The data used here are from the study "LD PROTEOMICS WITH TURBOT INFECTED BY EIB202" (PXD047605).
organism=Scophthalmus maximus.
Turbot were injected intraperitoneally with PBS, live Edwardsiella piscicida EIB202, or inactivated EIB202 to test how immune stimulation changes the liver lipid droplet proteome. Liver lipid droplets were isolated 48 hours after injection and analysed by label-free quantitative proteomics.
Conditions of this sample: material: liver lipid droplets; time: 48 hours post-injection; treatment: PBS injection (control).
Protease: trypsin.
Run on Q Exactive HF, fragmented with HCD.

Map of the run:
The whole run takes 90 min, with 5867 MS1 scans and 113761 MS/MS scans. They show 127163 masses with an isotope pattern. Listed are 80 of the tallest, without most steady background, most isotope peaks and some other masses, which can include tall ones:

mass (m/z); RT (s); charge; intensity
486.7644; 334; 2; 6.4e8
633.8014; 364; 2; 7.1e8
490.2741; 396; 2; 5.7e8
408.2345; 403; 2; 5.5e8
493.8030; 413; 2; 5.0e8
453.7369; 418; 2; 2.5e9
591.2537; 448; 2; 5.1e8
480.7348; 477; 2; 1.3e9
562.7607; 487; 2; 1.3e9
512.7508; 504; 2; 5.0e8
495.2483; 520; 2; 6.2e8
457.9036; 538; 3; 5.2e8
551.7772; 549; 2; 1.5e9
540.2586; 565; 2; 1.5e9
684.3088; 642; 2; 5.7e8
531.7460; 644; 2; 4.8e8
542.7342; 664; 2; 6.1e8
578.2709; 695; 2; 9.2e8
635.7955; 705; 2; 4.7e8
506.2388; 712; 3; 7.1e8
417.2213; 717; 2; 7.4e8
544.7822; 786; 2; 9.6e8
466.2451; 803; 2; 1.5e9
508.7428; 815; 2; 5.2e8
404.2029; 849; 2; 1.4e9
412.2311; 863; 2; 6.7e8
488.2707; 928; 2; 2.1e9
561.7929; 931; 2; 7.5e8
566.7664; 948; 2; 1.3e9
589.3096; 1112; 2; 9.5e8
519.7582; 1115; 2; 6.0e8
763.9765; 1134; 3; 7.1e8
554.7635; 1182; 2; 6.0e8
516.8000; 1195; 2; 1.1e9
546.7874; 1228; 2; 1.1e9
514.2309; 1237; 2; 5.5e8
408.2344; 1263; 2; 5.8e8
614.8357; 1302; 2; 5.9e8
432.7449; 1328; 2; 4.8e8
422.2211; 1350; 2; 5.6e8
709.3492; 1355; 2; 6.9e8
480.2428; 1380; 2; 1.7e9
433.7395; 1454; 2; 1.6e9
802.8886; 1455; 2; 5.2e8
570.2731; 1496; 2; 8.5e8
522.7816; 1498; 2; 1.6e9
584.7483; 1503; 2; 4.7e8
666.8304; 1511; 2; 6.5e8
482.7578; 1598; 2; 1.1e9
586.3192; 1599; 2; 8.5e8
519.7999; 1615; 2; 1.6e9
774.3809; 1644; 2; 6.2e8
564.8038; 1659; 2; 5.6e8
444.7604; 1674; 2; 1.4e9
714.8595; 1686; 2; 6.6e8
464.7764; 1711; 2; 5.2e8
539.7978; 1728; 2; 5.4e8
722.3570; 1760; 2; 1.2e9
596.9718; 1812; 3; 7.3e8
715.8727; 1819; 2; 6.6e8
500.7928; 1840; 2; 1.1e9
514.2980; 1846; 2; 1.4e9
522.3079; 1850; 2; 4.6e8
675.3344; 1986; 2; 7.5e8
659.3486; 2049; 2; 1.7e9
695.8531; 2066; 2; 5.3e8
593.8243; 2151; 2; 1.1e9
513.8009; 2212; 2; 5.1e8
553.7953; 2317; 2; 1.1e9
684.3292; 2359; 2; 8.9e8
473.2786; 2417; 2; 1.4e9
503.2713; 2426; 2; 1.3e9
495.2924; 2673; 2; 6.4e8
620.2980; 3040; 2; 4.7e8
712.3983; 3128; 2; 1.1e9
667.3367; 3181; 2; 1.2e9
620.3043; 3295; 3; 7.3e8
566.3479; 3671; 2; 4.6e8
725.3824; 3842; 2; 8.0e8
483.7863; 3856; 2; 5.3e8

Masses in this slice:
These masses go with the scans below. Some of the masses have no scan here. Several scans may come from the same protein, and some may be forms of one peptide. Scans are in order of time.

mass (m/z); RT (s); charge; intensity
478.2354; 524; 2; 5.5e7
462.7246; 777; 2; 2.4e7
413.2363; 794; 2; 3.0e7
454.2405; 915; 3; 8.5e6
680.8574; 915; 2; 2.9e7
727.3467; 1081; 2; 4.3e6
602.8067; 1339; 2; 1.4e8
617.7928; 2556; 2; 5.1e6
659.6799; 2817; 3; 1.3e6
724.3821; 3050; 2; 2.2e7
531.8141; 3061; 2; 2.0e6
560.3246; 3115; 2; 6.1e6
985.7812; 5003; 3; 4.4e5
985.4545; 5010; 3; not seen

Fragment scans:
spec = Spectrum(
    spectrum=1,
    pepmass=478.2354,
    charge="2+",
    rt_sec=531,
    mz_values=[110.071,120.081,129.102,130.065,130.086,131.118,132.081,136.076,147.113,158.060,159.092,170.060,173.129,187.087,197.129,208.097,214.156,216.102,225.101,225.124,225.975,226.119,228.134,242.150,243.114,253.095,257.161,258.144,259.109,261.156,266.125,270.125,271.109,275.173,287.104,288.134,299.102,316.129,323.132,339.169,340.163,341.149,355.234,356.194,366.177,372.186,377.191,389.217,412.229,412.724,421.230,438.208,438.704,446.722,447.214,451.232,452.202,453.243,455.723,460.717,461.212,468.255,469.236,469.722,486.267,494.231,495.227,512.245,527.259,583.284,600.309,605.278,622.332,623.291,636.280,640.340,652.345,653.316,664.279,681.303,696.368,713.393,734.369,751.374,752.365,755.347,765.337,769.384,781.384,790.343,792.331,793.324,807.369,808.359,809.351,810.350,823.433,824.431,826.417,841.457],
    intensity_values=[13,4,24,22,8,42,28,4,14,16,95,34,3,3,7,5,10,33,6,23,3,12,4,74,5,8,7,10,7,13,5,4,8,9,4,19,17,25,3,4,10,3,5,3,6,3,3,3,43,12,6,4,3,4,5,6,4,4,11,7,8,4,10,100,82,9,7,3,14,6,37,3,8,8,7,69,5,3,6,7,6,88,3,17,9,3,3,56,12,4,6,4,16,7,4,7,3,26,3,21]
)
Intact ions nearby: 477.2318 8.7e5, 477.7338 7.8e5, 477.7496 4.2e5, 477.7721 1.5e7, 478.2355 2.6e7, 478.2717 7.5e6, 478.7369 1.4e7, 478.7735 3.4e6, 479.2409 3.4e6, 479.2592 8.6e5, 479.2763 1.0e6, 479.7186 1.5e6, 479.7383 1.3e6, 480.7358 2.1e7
What each peak is: 147.113 [y1 +K]; 275.173 [y2 +Q]; 412.229 [y3 +H]; 527.259 [y4 +D]; 640.340 [y5 +L]; 769.384 [y6 +E]; 316.129 [b2 +WE]; 681.303 [b5 +LDH]; 341.149 [b5++]; 809.351 [b6 +Q]; 129.102 [y1-H2O]; 130.086 [y1-NH3]; 257.161 [y2-H2O]; 258.144 [y2-NH3]; 622.332 [y5-H2O]; 751.374 [y6-H2O]; 752.365 [y6-NH3]; 792.331 [b6-NH3]; 288.134 [a2]; 469.236 [precursor-H2O++]; 469.722 [precursor-NH3++]; 366.177 [internal-LDH]; 110.071 [imm(H)]; 159.092 [imm(W)]
Assignment: WELDHQK (99%)
Probable second peptide in the scan: IQINPQNK, 2+, precursor 477.77. Ions: 242.150 [b2]; 261.156 [y2]; 355.234 [b3]; 389.217 [y3]; 486.267 [y4]; 600.309 [y5]; 713.393 [y6]; 841.457 [y7]

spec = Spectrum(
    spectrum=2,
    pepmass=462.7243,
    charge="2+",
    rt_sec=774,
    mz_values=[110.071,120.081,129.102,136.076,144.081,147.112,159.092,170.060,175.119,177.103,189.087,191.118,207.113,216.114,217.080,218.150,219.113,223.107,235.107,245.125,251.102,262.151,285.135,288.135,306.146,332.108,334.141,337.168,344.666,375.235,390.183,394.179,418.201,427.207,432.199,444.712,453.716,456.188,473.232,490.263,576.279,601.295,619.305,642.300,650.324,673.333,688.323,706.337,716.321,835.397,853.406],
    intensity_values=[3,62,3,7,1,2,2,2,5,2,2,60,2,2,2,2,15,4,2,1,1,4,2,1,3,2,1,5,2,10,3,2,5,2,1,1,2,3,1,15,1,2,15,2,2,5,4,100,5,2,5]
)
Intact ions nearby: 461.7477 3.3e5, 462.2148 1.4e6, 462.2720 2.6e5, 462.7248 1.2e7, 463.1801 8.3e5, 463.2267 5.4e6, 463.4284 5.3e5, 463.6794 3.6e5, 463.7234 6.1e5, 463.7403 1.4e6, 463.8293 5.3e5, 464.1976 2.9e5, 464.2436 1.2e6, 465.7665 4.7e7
What each peak is: 175.119 [y1 +R]; 262.151 [y2 +S]; 375.235 [y3 +L]; 490.263 [y4 +D]; 619.305 [y5 +E]; 706.337 [y6 +S]; 853.406 [y7 +F]; 427.207 [y7++]; 219.113 [b2 +AF]; 306.146 [b3 +S]; 245.125 [y2-NH3]; 473.232 [y4-NH3]; 601.295 [y5-H2O]; 688.323 [y6-H2O]; 344.666 [y6-H2O++]; 835.397 [y7-H2O]; 418.201 [y7-H2O++]; 288.135 [b3-H2O]; 191.118 [a2]; 453.716 [precursor-H2O++]; 207.113 [internal-FS-CO]; 235.107 [internal-FS]; 332.108 [internal-SED]; 120.081 [imm(F)]
Assignment: AFSEDLSR (99%)

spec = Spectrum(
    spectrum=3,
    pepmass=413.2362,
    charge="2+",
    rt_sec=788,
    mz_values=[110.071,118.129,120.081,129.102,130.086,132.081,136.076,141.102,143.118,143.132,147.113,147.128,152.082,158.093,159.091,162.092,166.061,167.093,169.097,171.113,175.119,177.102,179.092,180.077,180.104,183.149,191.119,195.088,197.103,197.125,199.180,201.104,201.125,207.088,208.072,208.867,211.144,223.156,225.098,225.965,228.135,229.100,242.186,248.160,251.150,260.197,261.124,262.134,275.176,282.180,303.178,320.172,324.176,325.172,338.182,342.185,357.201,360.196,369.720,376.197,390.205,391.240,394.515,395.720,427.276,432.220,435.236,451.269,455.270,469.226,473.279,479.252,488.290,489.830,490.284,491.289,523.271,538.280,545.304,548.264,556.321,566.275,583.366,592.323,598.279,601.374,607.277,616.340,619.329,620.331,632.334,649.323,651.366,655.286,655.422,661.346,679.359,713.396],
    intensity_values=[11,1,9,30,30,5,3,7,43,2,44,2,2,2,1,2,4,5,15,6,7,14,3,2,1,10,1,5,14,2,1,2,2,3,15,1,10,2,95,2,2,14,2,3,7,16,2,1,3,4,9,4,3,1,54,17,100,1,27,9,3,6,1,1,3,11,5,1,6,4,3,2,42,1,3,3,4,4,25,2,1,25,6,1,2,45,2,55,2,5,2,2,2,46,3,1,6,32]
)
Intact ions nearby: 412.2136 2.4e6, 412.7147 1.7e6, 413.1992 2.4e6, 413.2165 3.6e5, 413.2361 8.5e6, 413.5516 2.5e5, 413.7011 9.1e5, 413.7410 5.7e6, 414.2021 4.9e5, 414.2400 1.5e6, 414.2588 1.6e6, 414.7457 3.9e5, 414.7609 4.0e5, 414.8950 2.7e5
What each peak is: 147.113 [y1 +K]; 260.197 [y2 +I]; 391.240 [y3 +M]; 488.290 [y4 +P]; 601.374 [y5 +L]; 369.720 [y6++ +H]; 225.098 [b2 +SH]; 338.182 [b3 +L]; 435.236 [b4 +P]; 566.275 [b5 +M]; 679.359 [b6 +I]; 129.102 [y1-H2O]; 130.086 [y1-NH3]; 242.186 [y2-H2O]; 207.088 [b2-H2O]; 320.172 [b3-H2O]; 548.264 [b5-H2O]; 661.346 [b6-H2O]; 197.103 [a2]; 538.280 [a5]; 651.366 [a6]; 183.149 [internal-LP-CO]; 201.104 [internal-PM-CO]; 211.144 [internal-LP]; 223.156 [internal-HL-CO]; 229.100 [internal-PM]; 251.150 [internal-HL]; 342.185 [internal-LPM]; 455.270 [internal-LPMI]; 110.071 [imm(H)]
Assignment: SHLPMIK (99%)

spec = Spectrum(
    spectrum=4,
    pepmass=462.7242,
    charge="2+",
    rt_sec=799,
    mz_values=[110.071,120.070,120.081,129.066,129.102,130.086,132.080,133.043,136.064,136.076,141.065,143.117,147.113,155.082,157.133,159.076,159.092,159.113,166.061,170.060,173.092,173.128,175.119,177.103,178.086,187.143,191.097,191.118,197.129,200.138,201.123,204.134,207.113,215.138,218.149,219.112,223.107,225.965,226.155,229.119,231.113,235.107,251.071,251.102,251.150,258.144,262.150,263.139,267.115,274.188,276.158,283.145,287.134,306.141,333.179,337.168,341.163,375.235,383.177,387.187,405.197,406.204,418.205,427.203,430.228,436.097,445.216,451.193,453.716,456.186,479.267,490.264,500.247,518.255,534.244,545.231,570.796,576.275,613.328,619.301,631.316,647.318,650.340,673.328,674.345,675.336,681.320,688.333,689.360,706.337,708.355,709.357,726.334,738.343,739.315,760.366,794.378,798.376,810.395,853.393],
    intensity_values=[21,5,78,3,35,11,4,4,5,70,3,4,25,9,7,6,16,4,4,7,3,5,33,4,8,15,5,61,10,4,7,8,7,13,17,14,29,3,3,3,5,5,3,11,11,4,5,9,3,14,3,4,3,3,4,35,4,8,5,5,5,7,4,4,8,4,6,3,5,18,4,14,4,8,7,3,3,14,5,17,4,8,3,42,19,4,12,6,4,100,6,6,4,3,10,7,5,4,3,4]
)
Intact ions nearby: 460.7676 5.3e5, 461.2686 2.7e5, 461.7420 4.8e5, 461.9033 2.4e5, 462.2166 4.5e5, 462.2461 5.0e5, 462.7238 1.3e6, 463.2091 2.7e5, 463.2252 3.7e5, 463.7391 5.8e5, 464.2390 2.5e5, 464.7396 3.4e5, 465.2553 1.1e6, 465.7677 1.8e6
Same precursor as scan 2 and at about the same time. The peaks in common include scan 2's y1, y2, y3, y4, y5, y6, y7 and y7++.
What each peak is: 175.119 [y1 +R]; 262.150 [y2 +S]; 375.235 [y3 +L]; 490.264 [y4 +D]; 619.301 [y5 +E]; 706.337 [y6 +S]; 853.393 [y7 +F]; 427.203 [y7++]; 219.112 [b2 +AF]; 306.141 [b3 +S]; 688.333 [y6-H2O]; 418.205 [y7-H2O++]; 191.118 [a2]; 453.716 [precursor-H2O++]; 120.081 [imm(F)]
Assignment: AFSEDLSR (99%)

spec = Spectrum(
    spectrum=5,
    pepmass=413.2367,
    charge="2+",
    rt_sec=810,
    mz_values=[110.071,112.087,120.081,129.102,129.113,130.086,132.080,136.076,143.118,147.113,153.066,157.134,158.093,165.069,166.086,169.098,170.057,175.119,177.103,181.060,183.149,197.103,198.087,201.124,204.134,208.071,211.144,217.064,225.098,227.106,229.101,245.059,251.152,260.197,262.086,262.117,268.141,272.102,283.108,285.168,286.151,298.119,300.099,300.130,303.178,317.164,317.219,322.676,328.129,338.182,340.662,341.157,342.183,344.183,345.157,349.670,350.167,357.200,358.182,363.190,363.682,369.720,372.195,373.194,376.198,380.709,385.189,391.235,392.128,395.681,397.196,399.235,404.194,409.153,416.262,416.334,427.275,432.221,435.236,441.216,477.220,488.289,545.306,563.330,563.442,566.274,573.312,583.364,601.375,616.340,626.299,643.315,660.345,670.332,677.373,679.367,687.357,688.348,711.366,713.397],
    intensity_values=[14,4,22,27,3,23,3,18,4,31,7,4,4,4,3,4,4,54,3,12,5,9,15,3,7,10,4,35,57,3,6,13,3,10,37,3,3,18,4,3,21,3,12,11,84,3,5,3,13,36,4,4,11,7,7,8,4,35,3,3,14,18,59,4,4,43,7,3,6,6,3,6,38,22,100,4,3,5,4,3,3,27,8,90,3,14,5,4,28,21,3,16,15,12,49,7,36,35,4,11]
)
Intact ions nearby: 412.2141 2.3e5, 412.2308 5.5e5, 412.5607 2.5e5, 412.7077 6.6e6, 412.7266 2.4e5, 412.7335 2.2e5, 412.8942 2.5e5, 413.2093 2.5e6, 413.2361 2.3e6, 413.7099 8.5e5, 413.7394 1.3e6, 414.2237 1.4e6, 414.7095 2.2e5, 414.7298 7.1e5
The same precursor as scan 3 and at about the same time. The peaks in common include that scan's b4, b5, y1, y2, y3, y4, y5 and y6++.
What each peak is: 147.113 [y1 +K]; 260.197 [y2 +I]; 391.235 [y3 +M]; 488.289 [y4 +P]; 601.375 [y5 +L]; 369.720 [y6++ +H]; 225.098 [b2 +SH]; 338.182 [b3 +L]; 435.236 [b4 +P]; 566.274 [b5 +M]; 129.102 [y1-H2O]; 130.086 [y1-NH3]; 197.103 [a2]; 110.071 [imm(H)]
Assignment: SHLPMIK (99%)

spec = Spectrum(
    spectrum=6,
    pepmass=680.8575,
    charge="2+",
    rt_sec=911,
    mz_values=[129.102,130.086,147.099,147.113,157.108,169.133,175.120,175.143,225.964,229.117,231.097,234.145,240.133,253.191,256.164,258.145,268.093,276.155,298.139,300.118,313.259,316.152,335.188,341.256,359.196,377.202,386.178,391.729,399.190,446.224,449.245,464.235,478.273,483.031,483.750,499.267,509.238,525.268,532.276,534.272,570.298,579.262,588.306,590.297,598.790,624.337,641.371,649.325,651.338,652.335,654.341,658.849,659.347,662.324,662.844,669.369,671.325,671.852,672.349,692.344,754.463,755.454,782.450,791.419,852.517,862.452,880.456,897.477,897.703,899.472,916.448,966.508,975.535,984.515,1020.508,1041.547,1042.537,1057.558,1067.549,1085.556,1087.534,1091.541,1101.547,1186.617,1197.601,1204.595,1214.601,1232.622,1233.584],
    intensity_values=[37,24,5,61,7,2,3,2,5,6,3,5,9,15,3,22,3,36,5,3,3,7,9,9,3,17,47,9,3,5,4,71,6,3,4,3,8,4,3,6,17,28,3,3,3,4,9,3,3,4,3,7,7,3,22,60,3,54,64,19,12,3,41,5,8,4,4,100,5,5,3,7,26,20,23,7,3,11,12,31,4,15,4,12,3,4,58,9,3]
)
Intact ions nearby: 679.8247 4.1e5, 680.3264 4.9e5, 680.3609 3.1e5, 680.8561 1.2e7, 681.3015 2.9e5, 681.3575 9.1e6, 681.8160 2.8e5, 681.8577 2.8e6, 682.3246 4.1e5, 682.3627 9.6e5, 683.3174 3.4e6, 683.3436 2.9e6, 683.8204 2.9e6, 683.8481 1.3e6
What each peak is: 147.113 [y1 +K]; 276.155 [y2 +E]; 377.202 [y3 +T]; 464.235 [y4 +S]; 579.262 [y5 +D]; 692.344 [y6 +I]; 791.419 [y7 +V]; 862.452 [y8 +A]; 975.535 [y9 +L]; 1204.595 [y12 +GGD]; 386.178 [b4]; 499.267 [b5 +L]; 570.298 [b6 +A]; 669.369 [b7 +V]; 335.188 [b7++]; 782.450 [b8 +I]; 391.729 [b8++]; 897.477 [b9 +D]; 449.245 [b9++]; 984.515 [b10 +S]; 1085.556 [b11 +T]; 1214.601 [b12 +E]; 129.102 [y1-H2O]; 130.086 [y1-NH3]; 258.145 [y2-H2O]; 359.196 [y3-H2O]; 446.224 [y4-H2O]; 652.335 [b7-NH3]; 880.456 [b9-NH3]; 966.508 [b10-H2O]; 483.750 [b10-H2O++]; 1067.549 [b11-H2O]; 534.272 [b11-H2O++]; 641.371 [a7]; 1057.558 [a11]; 671.852 [precursor-H2O++]; 672.349 [precursor-NH3++]; 229.117 [internal-DL]; 231.097 [internal-TE]; 298.139 [internal-IDS-H2O]; 316.152 [internal-IDS]
Assignment: RGGDLAVIDSTEK (99%)

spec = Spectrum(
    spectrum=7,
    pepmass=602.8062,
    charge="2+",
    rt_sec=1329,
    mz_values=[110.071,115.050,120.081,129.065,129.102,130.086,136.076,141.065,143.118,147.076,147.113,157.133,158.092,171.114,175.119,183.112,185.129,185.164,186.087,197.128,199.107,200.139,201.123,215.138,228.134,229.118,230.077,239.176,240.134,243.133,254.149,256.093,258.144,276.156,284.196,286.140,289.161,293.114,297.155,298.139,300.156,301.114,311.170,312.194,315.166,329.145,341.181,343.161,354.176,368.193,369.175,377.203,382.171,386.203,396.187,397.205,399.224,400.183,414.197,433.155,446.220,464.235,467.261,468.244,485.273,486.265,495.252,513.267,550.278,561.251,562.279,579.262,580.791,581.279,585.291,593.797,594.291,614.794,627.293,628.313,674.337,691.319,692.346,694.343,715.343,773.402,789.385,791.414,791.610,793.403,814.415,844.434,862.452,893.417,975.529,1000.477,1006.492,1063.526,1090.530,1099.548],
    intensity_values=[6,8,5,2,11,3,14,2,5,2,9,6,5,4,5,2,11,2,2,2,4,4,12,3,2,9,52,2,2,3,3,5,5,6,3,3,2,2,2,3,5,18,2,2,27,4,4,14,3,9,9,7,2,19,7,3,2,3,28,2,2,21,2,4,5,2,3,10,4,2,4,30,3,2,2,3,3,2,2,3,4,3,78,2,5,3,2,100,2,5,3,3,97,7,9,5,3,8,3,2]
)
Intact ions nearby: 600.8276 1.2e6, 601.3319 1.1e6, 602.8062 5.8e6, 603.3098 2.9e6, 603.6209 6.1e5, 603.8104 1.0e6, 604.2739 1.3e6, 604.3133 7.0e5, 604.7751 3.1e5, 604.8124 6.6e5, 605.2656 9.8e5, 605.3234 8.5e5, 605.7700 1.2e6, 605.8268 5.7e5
Against scan 6, the neutral mass is about 156.10 Da lighter. Shared peaks include that scan's y2, y3, y4, y5, y6, y7, y8 and y9. Shifted by that mass: scan 6's b4 to 230.077 (b3 here), b5 to 343.161 (b4 here), b6 to 414.197 (b5 here), b7 to 513.267 (b6 here).
What each peak is: 147.113 [y1 +K]; 276.156 [y2 +E]; 377.203 [y3 +T]; 464.235 [y4 +S]; 579.262 [y5 +D]; 692.346 [y6 +I]; 791.414 [y7 +V]; 862.452 [y8 +A]; 975.529 [y9 +L]; 115.050 [b2 +GG]; 230.077 [b3 +D]; 343.161 [b4 +L]; 414.197 [b5 +A]; 513.267 [b6 +V]; 129.102 [y1-H2O]; 130.086 [y1-NH3]; 258.144 [y2-H2O]; 446.220 [y4-H2O]; 561.251 [y5-H2O]; 674.337 [y6-H2O]; 773.402 [y7-H2O]; 844.434 [y8-H2O]; 396.187 [b5-H2O]; 495.252 [b6-H2O]; 315.166 [a4]; 386.203 [a5]; 485.273 [a6]; 593.797 [precursor-H2O++]; 594.291 [precursor-NH3++]; 143.118 [internal-AV-CO]; 157.133 [internal-LA-CO]; 171.114 [internal-AV]; 185.129 [internal-LA]; 201.123 [internal-DL-CO]; 229.118 [internal-DL]; 284.196 [internal-LAV]; 286.140 [internal-GDL]; 300.156 [internal-DLA]; 399.224 [internal-DLAV]; 433.155 [internal-DSTE]
Assignment: GGDLAVIDSTEK (99%)

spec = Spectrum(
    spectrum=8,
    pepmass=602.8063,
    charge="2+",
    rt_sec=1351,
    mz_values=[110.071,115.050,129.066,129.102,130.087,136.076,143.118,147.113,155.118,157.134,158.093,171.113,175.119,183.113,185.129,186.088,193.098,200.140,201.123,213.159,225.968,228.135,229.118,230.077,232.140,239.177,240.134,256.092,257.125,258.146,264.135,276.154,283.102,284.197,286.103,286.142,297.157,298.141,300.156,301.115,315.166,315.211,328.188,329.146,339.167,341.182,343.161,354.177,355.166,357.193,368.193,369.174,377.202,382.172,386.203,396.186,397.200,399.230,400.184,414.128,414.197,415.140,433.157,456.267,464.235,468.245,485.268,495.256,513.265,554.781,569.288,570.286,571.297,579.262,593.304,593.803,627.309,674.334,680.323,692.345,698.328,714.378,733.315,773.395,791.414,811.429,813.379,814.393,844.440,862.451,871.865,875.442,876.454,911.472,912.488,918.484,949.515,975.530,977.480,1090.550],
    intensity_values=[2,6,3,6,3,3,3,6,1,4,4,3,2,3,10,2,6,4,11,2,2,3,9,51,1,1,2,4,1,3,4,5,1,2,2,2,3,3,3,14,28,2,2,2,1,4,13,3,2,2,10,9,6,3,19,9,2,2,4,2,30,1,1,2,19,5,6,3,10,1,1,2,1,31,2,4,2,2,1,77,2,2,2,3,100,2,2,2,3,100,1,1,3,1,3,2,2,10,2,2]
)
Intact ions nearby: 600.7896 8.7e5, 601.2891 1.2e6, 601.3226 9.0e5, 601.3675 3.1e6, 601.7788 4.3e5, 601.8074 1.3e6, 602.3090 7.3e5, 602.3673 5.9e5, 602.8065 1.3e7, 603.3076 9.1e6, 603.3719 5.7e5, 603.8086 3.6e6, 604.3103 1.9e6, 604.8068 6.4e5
Same precursor as scan 7 and at about the same time. The peaks in common include scan 7's y2, y3, y4, y5, y6, y7, y8 and y9.
What each peak is: 147.113 [y1 +K]; 276.154 [y2 +E]; 377.202 [y3 +T]; 464.235 [y4 +S]; 579.262 [y5 +D]; 692.345 [y6 +I]; 791.414 [y7 +V]; 862.451 [y8 +A]; 975.530 [y9 +L]; 115.050 [b2 +GG]; 230.077 [b3 +D]; 343.161 [b4 +L]; 414.197 [b5 +A]; 513.265 [b6 +V]; 129.102 [y1-H2O]; 130.087 [y1-NH3]; 258.146 [y2-H2O]; 674.334 [y6-H2O]; 844.440 [y8-H2O]; 396.186 [b5-H2O]; 495.256 [b6-H2O]; 315.166 [a4]; 386.203 [a5]; 485.268 [a6]; 593.803 [precursor-H2O++]; 143.118 [internal-AV-CO]; 157.134 [internal-LA-CO]; 171.113 [internal-AV]; 185.129 [internal-LA]; 201.123 [internal-DL-CO]; 213.159 [internal-VI]; 229.118 [internal-DL]; 284.197 [internal-LAV]; 286.142 [internal-GDL]; 300.156 [internal-DLA]; 328.188 [internal-VID]; 433.157 [internal-DSTE]
Assignment: GGDLAVIDSTEK (99%)

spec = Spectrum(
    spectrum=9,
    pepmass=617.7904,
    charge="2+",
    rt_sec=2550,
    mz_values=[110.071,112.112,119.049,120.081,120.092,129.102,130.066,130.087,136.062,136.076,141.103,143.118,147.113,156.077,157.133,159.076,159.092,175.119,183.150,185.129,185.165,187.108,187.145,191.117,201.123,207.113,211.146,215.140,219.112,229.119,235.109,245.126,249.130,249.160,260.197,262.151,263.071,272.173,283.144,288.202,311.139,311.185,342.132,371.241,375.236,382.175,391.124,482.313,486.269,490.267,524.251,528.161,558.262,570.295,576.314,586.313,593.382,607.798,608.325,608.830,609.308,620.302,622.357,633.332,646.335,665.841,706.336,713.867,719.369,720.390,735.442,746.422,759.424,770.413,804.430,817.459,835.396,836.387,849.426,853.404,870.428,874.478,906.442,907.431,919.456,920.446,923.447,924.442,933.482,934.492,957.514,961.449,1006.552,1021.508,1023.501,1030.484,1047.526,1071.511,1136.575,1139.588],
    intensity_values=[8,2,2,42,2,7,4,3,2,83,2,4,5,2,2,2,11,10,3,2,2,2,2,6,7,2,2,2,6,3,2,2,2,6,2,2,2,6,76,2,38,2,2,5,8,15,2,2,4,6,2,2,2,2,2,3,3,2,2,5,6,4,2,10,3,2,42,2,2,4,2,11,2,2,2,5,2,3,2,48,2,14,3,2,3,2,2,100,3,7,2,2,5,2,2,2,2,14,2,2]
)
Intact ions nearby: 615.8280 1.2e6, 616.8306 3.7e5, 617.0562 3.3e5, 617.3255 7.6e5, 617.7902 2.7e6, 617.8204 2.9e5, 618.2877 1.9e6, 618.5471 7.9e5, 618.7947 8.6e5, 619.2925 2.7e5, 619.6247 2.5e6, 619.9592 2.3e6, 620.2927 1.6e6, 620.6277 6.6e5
Against scan 2, this peptide measures about 310.13 Da heavier. The peaks in common include that scan's y1, y2, y3, y4, y6 and y7.
What each peak is: 175.119 [y1 +R]; 262.151 [y2 +S]; 375.236 [y3 +L]; 490.267 [y4 +D]; 706.336 [y6 +SE]; 853.404 [y7 +F]; 924.442 [y8 +A]; 1071.511 [y9 +F]; 311.139 [b2 +YF]; 382.175 [b3 +A]; 245.126 [y2-NH3]; 835.396 [y7-H2O]; 283.144 [a2]; 191.117 [internal-FA-CO]; 201.123 [internal-LS]; 207.113 [internal-FS-CO]; 219.112 [internal-FA]; 229.119 [internal-DL]; 235.109 [internal-FS]; 120.081 [imm(F)]; 136.076 [imm(Y)]
Assignment: YFAFSEDLSR (99%)

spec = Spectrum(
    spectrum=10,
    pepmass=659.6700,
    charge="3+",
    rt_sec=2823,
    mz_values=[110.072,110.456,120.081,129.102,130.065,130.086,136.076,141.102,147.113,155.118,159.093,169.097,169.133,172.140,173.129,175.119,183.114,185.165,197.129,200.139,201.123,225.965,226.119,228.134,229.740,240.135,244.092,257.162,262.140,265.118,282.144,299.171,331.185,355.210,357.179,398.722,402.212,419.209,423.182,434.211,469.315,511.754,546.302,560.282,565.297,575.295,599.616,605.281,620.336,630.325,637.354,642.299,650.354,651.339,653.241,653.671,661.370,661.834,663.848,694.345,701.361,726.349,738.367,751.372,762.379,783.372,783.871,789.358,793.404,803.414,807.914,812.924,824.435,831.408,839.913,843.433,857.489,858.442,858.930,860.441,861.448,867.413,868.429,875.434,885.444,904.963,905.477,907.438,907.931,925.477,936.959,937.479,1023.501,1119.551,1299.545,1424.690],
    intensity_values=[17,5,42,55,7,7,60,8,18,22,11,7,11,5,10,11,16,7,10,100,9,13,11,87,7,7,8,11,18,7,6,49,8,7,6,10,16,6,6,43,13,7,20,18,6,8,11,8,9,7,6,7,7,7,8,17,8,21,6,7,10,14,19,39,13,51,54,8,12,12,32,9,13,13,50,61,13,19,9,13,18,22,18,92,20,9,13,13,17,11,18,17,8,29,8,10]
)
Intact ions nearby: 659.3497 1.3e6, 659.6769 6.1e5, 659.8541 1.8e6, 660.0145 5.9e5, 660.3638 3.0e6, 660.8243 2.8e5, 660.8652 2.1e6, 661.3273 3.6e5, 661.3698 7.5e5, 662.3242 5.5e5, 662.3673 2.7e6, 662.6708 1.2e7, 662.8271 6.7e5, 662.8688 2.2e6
What each peak is: 175.119 [y1 +R]; 419.209 [y3 +PM(+15.99)]; 867.413 [y6 +YRE]; 434.211 [y6++]; 605.281 [y9++ +INN(+0.98)]; 661.834 [y10++ +L]; 726.349 [y11++ +E]; 783.372 [y12++ +N]; 839.913 [y13++ +I]; 560.282 [y13+++]; 875.434 [y14++ +A]; 228.134 [b2 +NL]; 299.171 [b3 +A]; 355.210 [y3-CH4SO]; 803.414 [y6-CH4SO]; 402.212 [y6-CH4SO++]; 751.372 [y12-CH4SO++]; 807.914 [y13-CH4SO++]; 831.408 [y13-NH3++]; 843.433 [y14-CH4SO++]; 282.144 [b3-NH3]; 200.139 [a2]; 357.179 [internal-INE]; 136.076 [imm(Y)]; 783.871 [y12++ isotope]
Assignment: NLAINELINN(+0.98)YREPM(+15.99)R (95%)

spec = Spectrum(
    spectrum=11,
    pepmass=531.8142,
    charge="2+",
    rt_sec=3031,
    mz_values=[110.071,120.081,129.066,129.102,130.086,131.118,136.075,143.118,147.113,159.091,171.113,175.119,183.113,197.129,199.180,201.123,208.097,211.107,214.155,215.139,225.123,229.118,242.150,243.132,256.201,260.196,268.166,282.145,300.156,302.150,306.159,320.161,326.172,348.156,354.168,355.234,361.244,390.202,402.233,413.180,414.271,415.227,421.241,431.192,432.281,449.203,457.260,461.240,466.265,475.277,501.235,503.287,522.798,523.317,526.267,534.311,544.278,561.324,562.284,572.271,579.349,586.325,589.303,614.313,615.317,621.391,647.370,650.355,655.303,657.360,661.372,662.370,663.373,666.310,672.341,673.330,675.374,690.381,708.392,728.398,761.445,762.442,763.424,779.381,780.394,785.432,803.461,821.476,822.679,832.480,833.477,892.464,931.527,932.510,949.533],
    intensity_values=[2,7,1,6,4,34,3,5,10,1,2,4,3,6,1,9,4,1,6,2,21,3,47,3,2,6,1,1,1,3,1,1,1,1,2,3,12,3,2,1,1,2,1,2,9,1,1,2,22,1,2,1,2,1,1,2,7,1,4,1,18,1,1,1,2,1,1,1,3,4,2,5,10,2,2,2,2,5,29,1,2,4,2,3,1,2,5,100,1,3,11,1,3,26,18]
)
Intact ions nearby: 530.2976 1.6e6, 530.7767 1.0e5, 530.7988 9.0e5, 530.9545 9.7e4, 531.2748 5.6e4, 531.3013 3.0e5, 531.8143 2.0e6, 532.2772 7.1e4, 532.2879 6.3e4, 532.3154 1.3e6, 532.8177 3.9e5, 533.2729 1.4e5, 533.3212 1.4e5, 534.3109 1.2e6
What each peak is: 147.113 [y1 +K]; 260.196 [y2 +L]; 361.244 [y3 +T]; 432.281 [y4 +A]; 579.349 [y5 +F]; 708.392 [y6 +E]; 821.476 [y7 +L]; 949.533 [y8 +Q]; 242.150 [b2 +IQ]; 355.234 [b3 +L]; 129.102 [y1-H2O]; 130.086 [y1-NH3]; 414.271 [y4-H2O]; 690.381 [y6-H2O]; 803.461 [y7-H2O]; 402.233 [y7-H2O++]; 931.527 [y8-H2O]; 932.510 [y8-NH3]; 225.123 [b2-NH3]; 466.265 [b4-H2O]; 614.313 [b5-NH3]; 214.155 [a2]; 197.129 [internal-TL-H2O]; 215.139 [internal-TL]; 243.132 [internal-LE]; 302.150 [internal-FAT-H2O]; 320.161 [internal-FAT]; 348.156 [internal-EFA]; 390.202 [internal-LEF]; 449.203 [internal-EFAT]; 461.240 [internal-LEFA]; 120.081 [imm(F)]
Assignment: IQLEFATLK (99%)

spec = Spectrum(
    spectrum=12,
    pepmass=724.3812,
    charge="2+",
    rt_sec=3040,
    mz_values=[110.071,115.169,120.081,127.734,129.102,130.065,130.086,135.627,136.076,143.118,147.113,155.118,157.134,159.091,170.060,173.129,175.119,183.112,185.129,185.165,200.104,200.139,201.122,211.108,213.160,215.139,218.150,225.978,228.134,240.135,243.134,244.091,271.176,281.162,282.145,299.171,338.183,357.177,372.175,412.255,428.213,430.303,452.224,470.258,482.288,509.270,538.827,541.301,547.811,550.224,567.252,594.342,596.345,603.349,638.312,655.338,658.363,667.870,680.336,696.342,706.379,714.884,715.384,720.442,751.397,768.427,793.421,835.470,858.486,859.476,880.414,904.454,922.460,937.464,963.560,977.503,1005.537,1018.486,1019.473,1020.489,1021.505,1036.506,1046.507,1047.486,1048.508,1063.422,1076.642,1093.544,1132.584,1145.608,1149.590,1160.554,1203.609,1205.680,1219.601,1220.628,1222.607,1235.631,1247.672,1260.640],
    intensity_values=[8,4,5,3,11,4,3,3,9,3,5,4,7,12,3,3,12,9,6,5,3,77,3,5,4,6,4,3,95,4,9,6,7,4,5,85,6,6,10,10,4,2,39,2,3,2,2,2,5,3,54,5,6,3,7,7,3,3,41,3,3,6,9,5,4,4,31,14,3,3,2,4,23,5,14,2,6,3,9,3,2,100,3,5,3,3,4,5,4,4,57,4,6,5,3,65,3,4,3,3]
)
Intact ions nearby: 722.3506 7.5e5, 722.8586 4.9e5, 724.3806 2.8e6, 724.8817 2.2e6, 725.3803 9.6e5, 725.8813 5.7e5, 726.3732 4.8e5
Against scan 10, this peptide measures about 529.24 Da lighter. Recurring here: scan 10's b2, b3 and y1. Shifted by that mass: scan 10's y6 to 338.183 (y2 here).
What each peak is: 175.119 [y1 +R]; 338.183 [y2 +Y]; 452.224 [y3 +N]; 567.252 [y4 +N(+0.98)]; 680.336 [y5 +I]; 793.421 [y6 +L]; 922.460 [y7 +E]; 1036.506 [y8 +N]; 1149.590 [y9 +I]; 1220.628 [y10 +A]; 228.134 [b2 +NL]; 299.171 [b3 +A]; 412.255 [b4 +I]; 655.338 [b6 +NE]; 768.427 [b7 +L]; 550.224 [y4-NH3]; 904.454 [y7-H2O]; 1018.486 [y8-H2O]; 1019.473 [y8-NH3]; 1203.609 [y10-NH3]; 211.108 [b2-NH3]; 281.162 [b3-H2O]; 282.145 [b3-NH3]; 509.270 [b5-NH3]; 638.312 [b6-NH3]; 751.397 [b7-NH3]; 1093.544 [b10-NH3]; 200.139 [a2]; 271.176 [a3]; 157.134 [internal-LA-CO]; 185.129 [internal-LA]; 215.139 [internal-EL-CO]; 243.134 [internal-EL]; 244.091 [internal-NE]; 357.177 [internal-INE]; 428.213 [internal-AINE]; 470.258 [internal-INEL]; 136.076 [imm(Y)]
Assignment: NLAINELIN(+0.98)NYR (98%)

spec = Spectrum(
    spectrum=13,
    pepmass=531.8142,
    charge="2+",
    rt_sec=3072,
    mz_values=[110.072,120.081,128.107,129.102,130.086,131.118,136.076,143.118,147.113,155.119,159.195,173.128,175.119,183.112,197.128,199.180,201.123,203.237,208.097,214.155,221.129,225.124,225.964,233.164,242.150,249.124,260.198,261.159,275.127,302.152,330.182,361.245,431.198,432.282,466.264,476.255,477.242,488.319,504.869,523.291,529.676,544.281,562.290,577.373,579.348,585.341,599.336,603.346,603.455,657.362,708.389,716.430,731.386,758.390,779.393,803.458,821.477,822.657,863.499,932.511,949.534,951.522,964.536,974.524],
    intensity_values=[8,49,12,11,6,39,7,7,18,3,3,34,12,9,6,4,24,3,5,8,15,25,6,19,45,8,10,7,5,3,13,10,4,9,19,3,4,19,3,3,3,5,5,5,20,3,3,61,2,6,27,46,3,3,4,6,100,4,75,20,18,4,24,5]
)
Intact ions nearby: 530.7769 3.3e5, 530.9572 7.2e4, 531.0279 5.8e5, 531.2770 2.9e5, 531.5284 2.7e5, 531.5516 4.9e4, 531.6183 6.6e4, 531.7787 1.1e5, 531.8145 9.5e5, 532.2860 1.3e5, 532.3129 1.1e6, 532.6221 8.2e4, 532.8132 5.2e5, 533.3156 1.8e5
Same precursor as scan 11. Recurring here: scan 11's y1, y2, y3, y4, y5, y6, y7 and y8.
What each peak is: 147.113 [y1 +K]; 260.198 [y2 +L]; 361.245 [y3 +T]; 432.282 [y4 +A]; 579.348 [y5 +F]; 708.389 [y6 +E]; 821.477 [y7 +L]; 949.534 [y8 +Q]; 242.150 [b2 +IQ]; 129.102 [y1-H2O]; 130.086 [y1-NH3]; 932.511 [y8-NH3]; 225.124 [b2-NH3]; 466.264 [b4-H2O]; 214.155 [a2]; 120.081 [imm(F)]
Assignment: IQLEFATLK (99%)

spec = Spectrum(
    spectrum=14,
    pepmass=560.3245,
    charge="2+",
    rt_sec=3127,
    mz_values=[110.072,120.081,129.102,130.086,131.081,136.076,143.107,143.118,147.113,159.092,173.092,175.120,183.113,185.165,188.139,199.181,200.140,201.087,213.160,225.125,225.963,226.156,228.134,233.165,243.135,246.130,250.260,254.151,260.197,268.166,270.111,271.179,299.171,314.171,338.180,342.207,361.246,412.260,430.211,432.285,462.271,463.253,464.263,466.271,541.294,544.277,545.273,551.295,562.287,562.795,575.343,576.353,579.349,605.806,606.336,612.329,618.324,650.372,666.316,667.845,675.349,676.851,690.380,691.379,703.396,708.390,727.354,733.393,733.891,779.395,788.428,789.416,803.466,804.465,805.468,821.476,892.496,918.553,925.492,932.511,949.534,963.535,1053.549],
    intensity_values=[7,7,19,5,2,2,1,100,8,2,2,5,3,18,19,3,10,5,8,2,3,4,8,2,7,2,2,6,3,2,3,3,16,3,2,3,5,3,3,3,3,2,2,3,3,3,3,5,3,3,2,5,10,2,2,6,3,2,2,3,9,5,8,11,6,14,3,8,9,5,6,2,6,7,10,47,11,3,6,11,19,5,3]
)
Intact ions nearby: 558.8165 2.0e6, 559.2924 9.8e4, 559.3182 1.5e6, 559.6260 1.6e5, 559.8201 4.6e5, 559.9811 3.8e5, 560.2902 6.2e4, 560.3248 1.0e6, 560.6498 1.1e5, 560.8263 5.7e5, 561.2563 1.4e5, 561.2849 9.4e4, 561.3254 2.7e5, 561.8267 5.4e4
Relative to scan 11, this peptide measures about 57.02 Da heavier. The peaks in common include that scan's y1, y2, y3, y4, y5, y6, y7 and y8. Shifted by that mass: scan 11's b2 to 299.171, b3 to 412.260.
What each peak is: 147.113 [y1 +K]; 260.197 [y2 +L]; 361.246 [y3 +T]; 432.285 [y4 +A]; 579.349 [y5 +F]; 708.390 [y6 +E]; 821.476 [y7 +L]; 949.534 [y8 +Q]; 299.171 [b2 +(+57.02)-IQ]; 412.260 [b3 +L]; 541.294 [b4 +E]; 129.102 [y1-H2O]; 130.086 [y1-NH3]; 690.380 [y6-H2O]; 803.466 [y7-H2O]; 932.511 [y8-NH3]; 466.271 [y8-H2O++]; 143.118 [a1]; 271.179 [a2]; 173.092 [internal-AT]; 225.125 [internal-LE-H2O]; 243.135 [internal-LE]; 120.081 [imm(F)]
Assignment: (+57.02)-IQLEFATLK (85%)

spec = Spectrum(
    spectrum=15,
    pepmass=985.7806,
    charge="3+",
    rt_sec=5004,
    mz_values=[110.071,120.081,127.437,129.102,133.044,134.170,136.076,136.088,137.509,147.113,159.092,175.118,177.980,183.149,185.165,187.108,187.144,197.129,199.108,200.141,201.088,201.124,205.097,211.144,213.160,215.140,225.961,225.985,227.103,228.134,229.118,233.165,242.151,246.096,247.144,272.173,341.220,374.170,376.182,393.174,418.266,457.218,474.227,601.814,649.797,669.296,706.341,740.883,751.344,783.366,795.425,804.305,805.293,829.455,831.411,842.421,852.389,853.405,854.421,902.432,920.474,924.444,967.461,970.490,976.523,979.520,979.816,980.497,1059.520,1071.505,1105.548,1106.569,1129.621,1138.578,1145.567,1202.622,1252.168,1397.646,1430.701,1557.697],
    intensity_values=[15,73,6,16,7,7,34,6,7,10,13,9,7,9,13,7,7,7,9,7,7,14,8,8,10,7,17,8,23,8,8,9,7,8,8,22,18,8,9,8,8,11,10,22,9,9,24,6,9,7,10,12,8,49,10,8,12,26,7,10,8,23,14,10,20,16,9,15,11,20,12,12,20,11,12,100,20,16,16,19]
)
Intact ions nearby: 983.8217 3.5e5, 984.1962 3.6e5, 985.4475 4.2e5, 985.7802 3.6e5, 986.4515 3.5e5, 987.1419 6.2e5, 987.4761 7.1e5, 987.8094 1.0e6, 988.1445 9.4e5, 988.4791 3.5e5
What each peak is: 175.118 [y1 +R]; 706.341 [y6]; 853.405 [y7 +F]; 924.444 [y8 +A]; 1071.505 [y9 +F]; 1397.646 [y11 +YY]; 1557.697 [y12 +C(+57.02)]; 751.344 [b6]; 852.389 [b7 +T]; 393.174 [b3-H2O]; 474.227 [b8-H2O++]; 110.071 [imm(H)]; 120.081 [imm(F)]; 133.044 [imm(C(cam))]; 136.076 [imm(Y)]; 159.092 [imm(W)]
Assignment: HC(+57.02)LPGWTLMNSVC(+57.02)YYFAFSEDLSR isolated at M+2 (80%); HC(+57.02)LPGWTLMN(+0.98)SVC(+57.02)YYFAFSEDLSR isolated at M+1 (5%)
A deamidated peptide is hard to tell from a heavier isotope of the unmodified one.

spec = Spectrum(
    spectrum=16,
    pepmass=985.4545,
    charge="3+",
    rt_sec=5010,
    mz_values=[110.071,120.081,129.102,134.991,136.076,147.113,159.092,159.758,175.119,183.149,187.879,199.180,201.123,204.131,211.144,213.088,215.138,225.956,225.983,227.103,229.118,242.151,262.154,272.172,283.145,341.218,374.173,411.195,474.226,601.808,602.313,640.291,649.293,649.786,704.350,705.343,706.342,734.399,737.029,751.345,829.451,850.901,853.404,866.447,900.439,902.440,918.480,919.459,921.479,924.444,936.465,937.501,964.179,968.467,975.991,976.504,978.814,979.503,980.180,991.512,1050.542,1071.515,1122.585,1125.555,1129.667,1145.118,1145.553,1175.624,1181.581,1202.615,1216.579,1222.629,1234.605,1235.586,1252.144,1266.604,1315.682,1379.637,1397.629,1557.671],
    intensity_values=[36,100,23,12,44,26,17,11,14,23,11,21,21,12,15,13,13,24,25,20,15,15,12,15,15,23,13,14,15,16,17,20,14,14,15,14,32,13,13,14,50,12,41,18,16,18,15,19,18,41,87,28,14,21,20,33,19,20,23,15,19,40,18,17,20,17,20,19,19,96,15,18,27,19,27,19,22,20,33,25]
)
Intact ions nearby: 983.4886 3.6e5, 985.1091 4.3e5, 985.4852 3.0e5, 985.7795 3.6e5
What each peak is: 175.119 [y1 +R]; 262.154 [y2 +S]; 706.342 [y6]; 853.404 [y7 +F]; 924.444 [y8 +A]; 1071.515 [y9 +F]; 1397.629 [y11 +YY]; 1557.671 [y12 +C(+57.02)]; 751.345 [b6]; 649.293 [b11++]; 1216.579 [y10-H2O]; 474.226 [b8-H2O++]; 640.291 [b11-H2O++]; 1379.637 [b12-NH3]; 110.071 [imm(H)]; 120.081 [imm(F)]; 136.076 [imm(Y)]; 159.092 [imm(W)]
Assignment: HC(+57.02)LPGWTLMNSVC(+57.02)YYFAFSEDLSR isolated at M+1 (80%); HC(+57.02)LPGWTLMN(+0.98)SVC(+57.02)YYFAFSEDLSR (10%)
A deamidated peptide is hard to tell from a heavier isotope of the unmodified one.

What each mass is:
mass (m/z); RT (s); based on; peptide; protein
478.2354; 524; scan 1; WELDHQK; Putative CD209 antigen-like protein 2 (A0A2U9CLI8)
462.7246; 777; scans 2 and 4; AFSEDLSR; Putative CD209 antigen-like protein 2 (A0A2U9CLI8)
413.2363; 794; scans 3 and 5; SHLPMIK; Putative CD209 antigen-like protein 2 (A0A2U9CLI8)
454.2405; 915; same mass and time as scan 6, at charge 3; RGGDLAVIDSTEK; Putative CD209 antigen-like protein 2 (A0A2U9CLI8)
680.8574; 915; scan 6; RGGDLAVIDSTEK; Putative CD209 antigen-like protein 2 (A0A2U9CLI8)
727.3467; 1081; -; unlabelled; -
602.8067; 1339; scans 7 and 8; GGDLAVIDSTEK; Putative CD209 antigen-like protein 2 (A0A2U9CLI8)
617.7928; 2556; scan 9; YFAFSEDLSR; Putative CD209 antigen-like protein 2 (A0A2U9CLI8)
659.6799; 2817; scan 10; NLAINELINN(+0.98)YREPM(+15.99)R; Putative CD209 antigen-like protein 2 (A0A2U9CLI8)
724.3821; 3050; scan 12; NLAINELIN(+0.98)NYR; Putative CD209 antigen-like protein 2 (A0A2U9CLI8)
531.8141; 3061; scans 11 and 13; IQLEFATLK; Putative CD209 antigen-like protein 2 (A0A2U9CLI8)
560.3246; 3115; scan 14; (+57.02)-IQLEFATLK; Putative CD209 antigen-like protein 2 (A0A2U9CLI8)
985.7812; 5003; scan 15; HC(+57.02)LPGWTLMNSVC(+57.02)YYFAFSEDLSR isolated at M+2 (uncertain); Putative CD209 antigen-like protein 2 (A0A2U9CLI8)
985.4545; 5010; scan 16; HC(+57.02)LPGWTLMNSVC(+57.02)YYFAFSEDLSR isolated at M+1 (uncertain); Putative CD209 antigen-like protein 2 (A0A2U9CLI8)

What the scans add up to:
- Scans 1, 2, 3, 4, 5, 6, 7, 8, 9, 10, 11, 12, 13, 14, 15 and 16: 10 peptides of Putative CD209 antigen-like protein 2 (SMAX5B_000488, A0A2U9CLI8). These scans cover residues 334-340, 353-368, 373-396 and 409-437 of its 517 residues.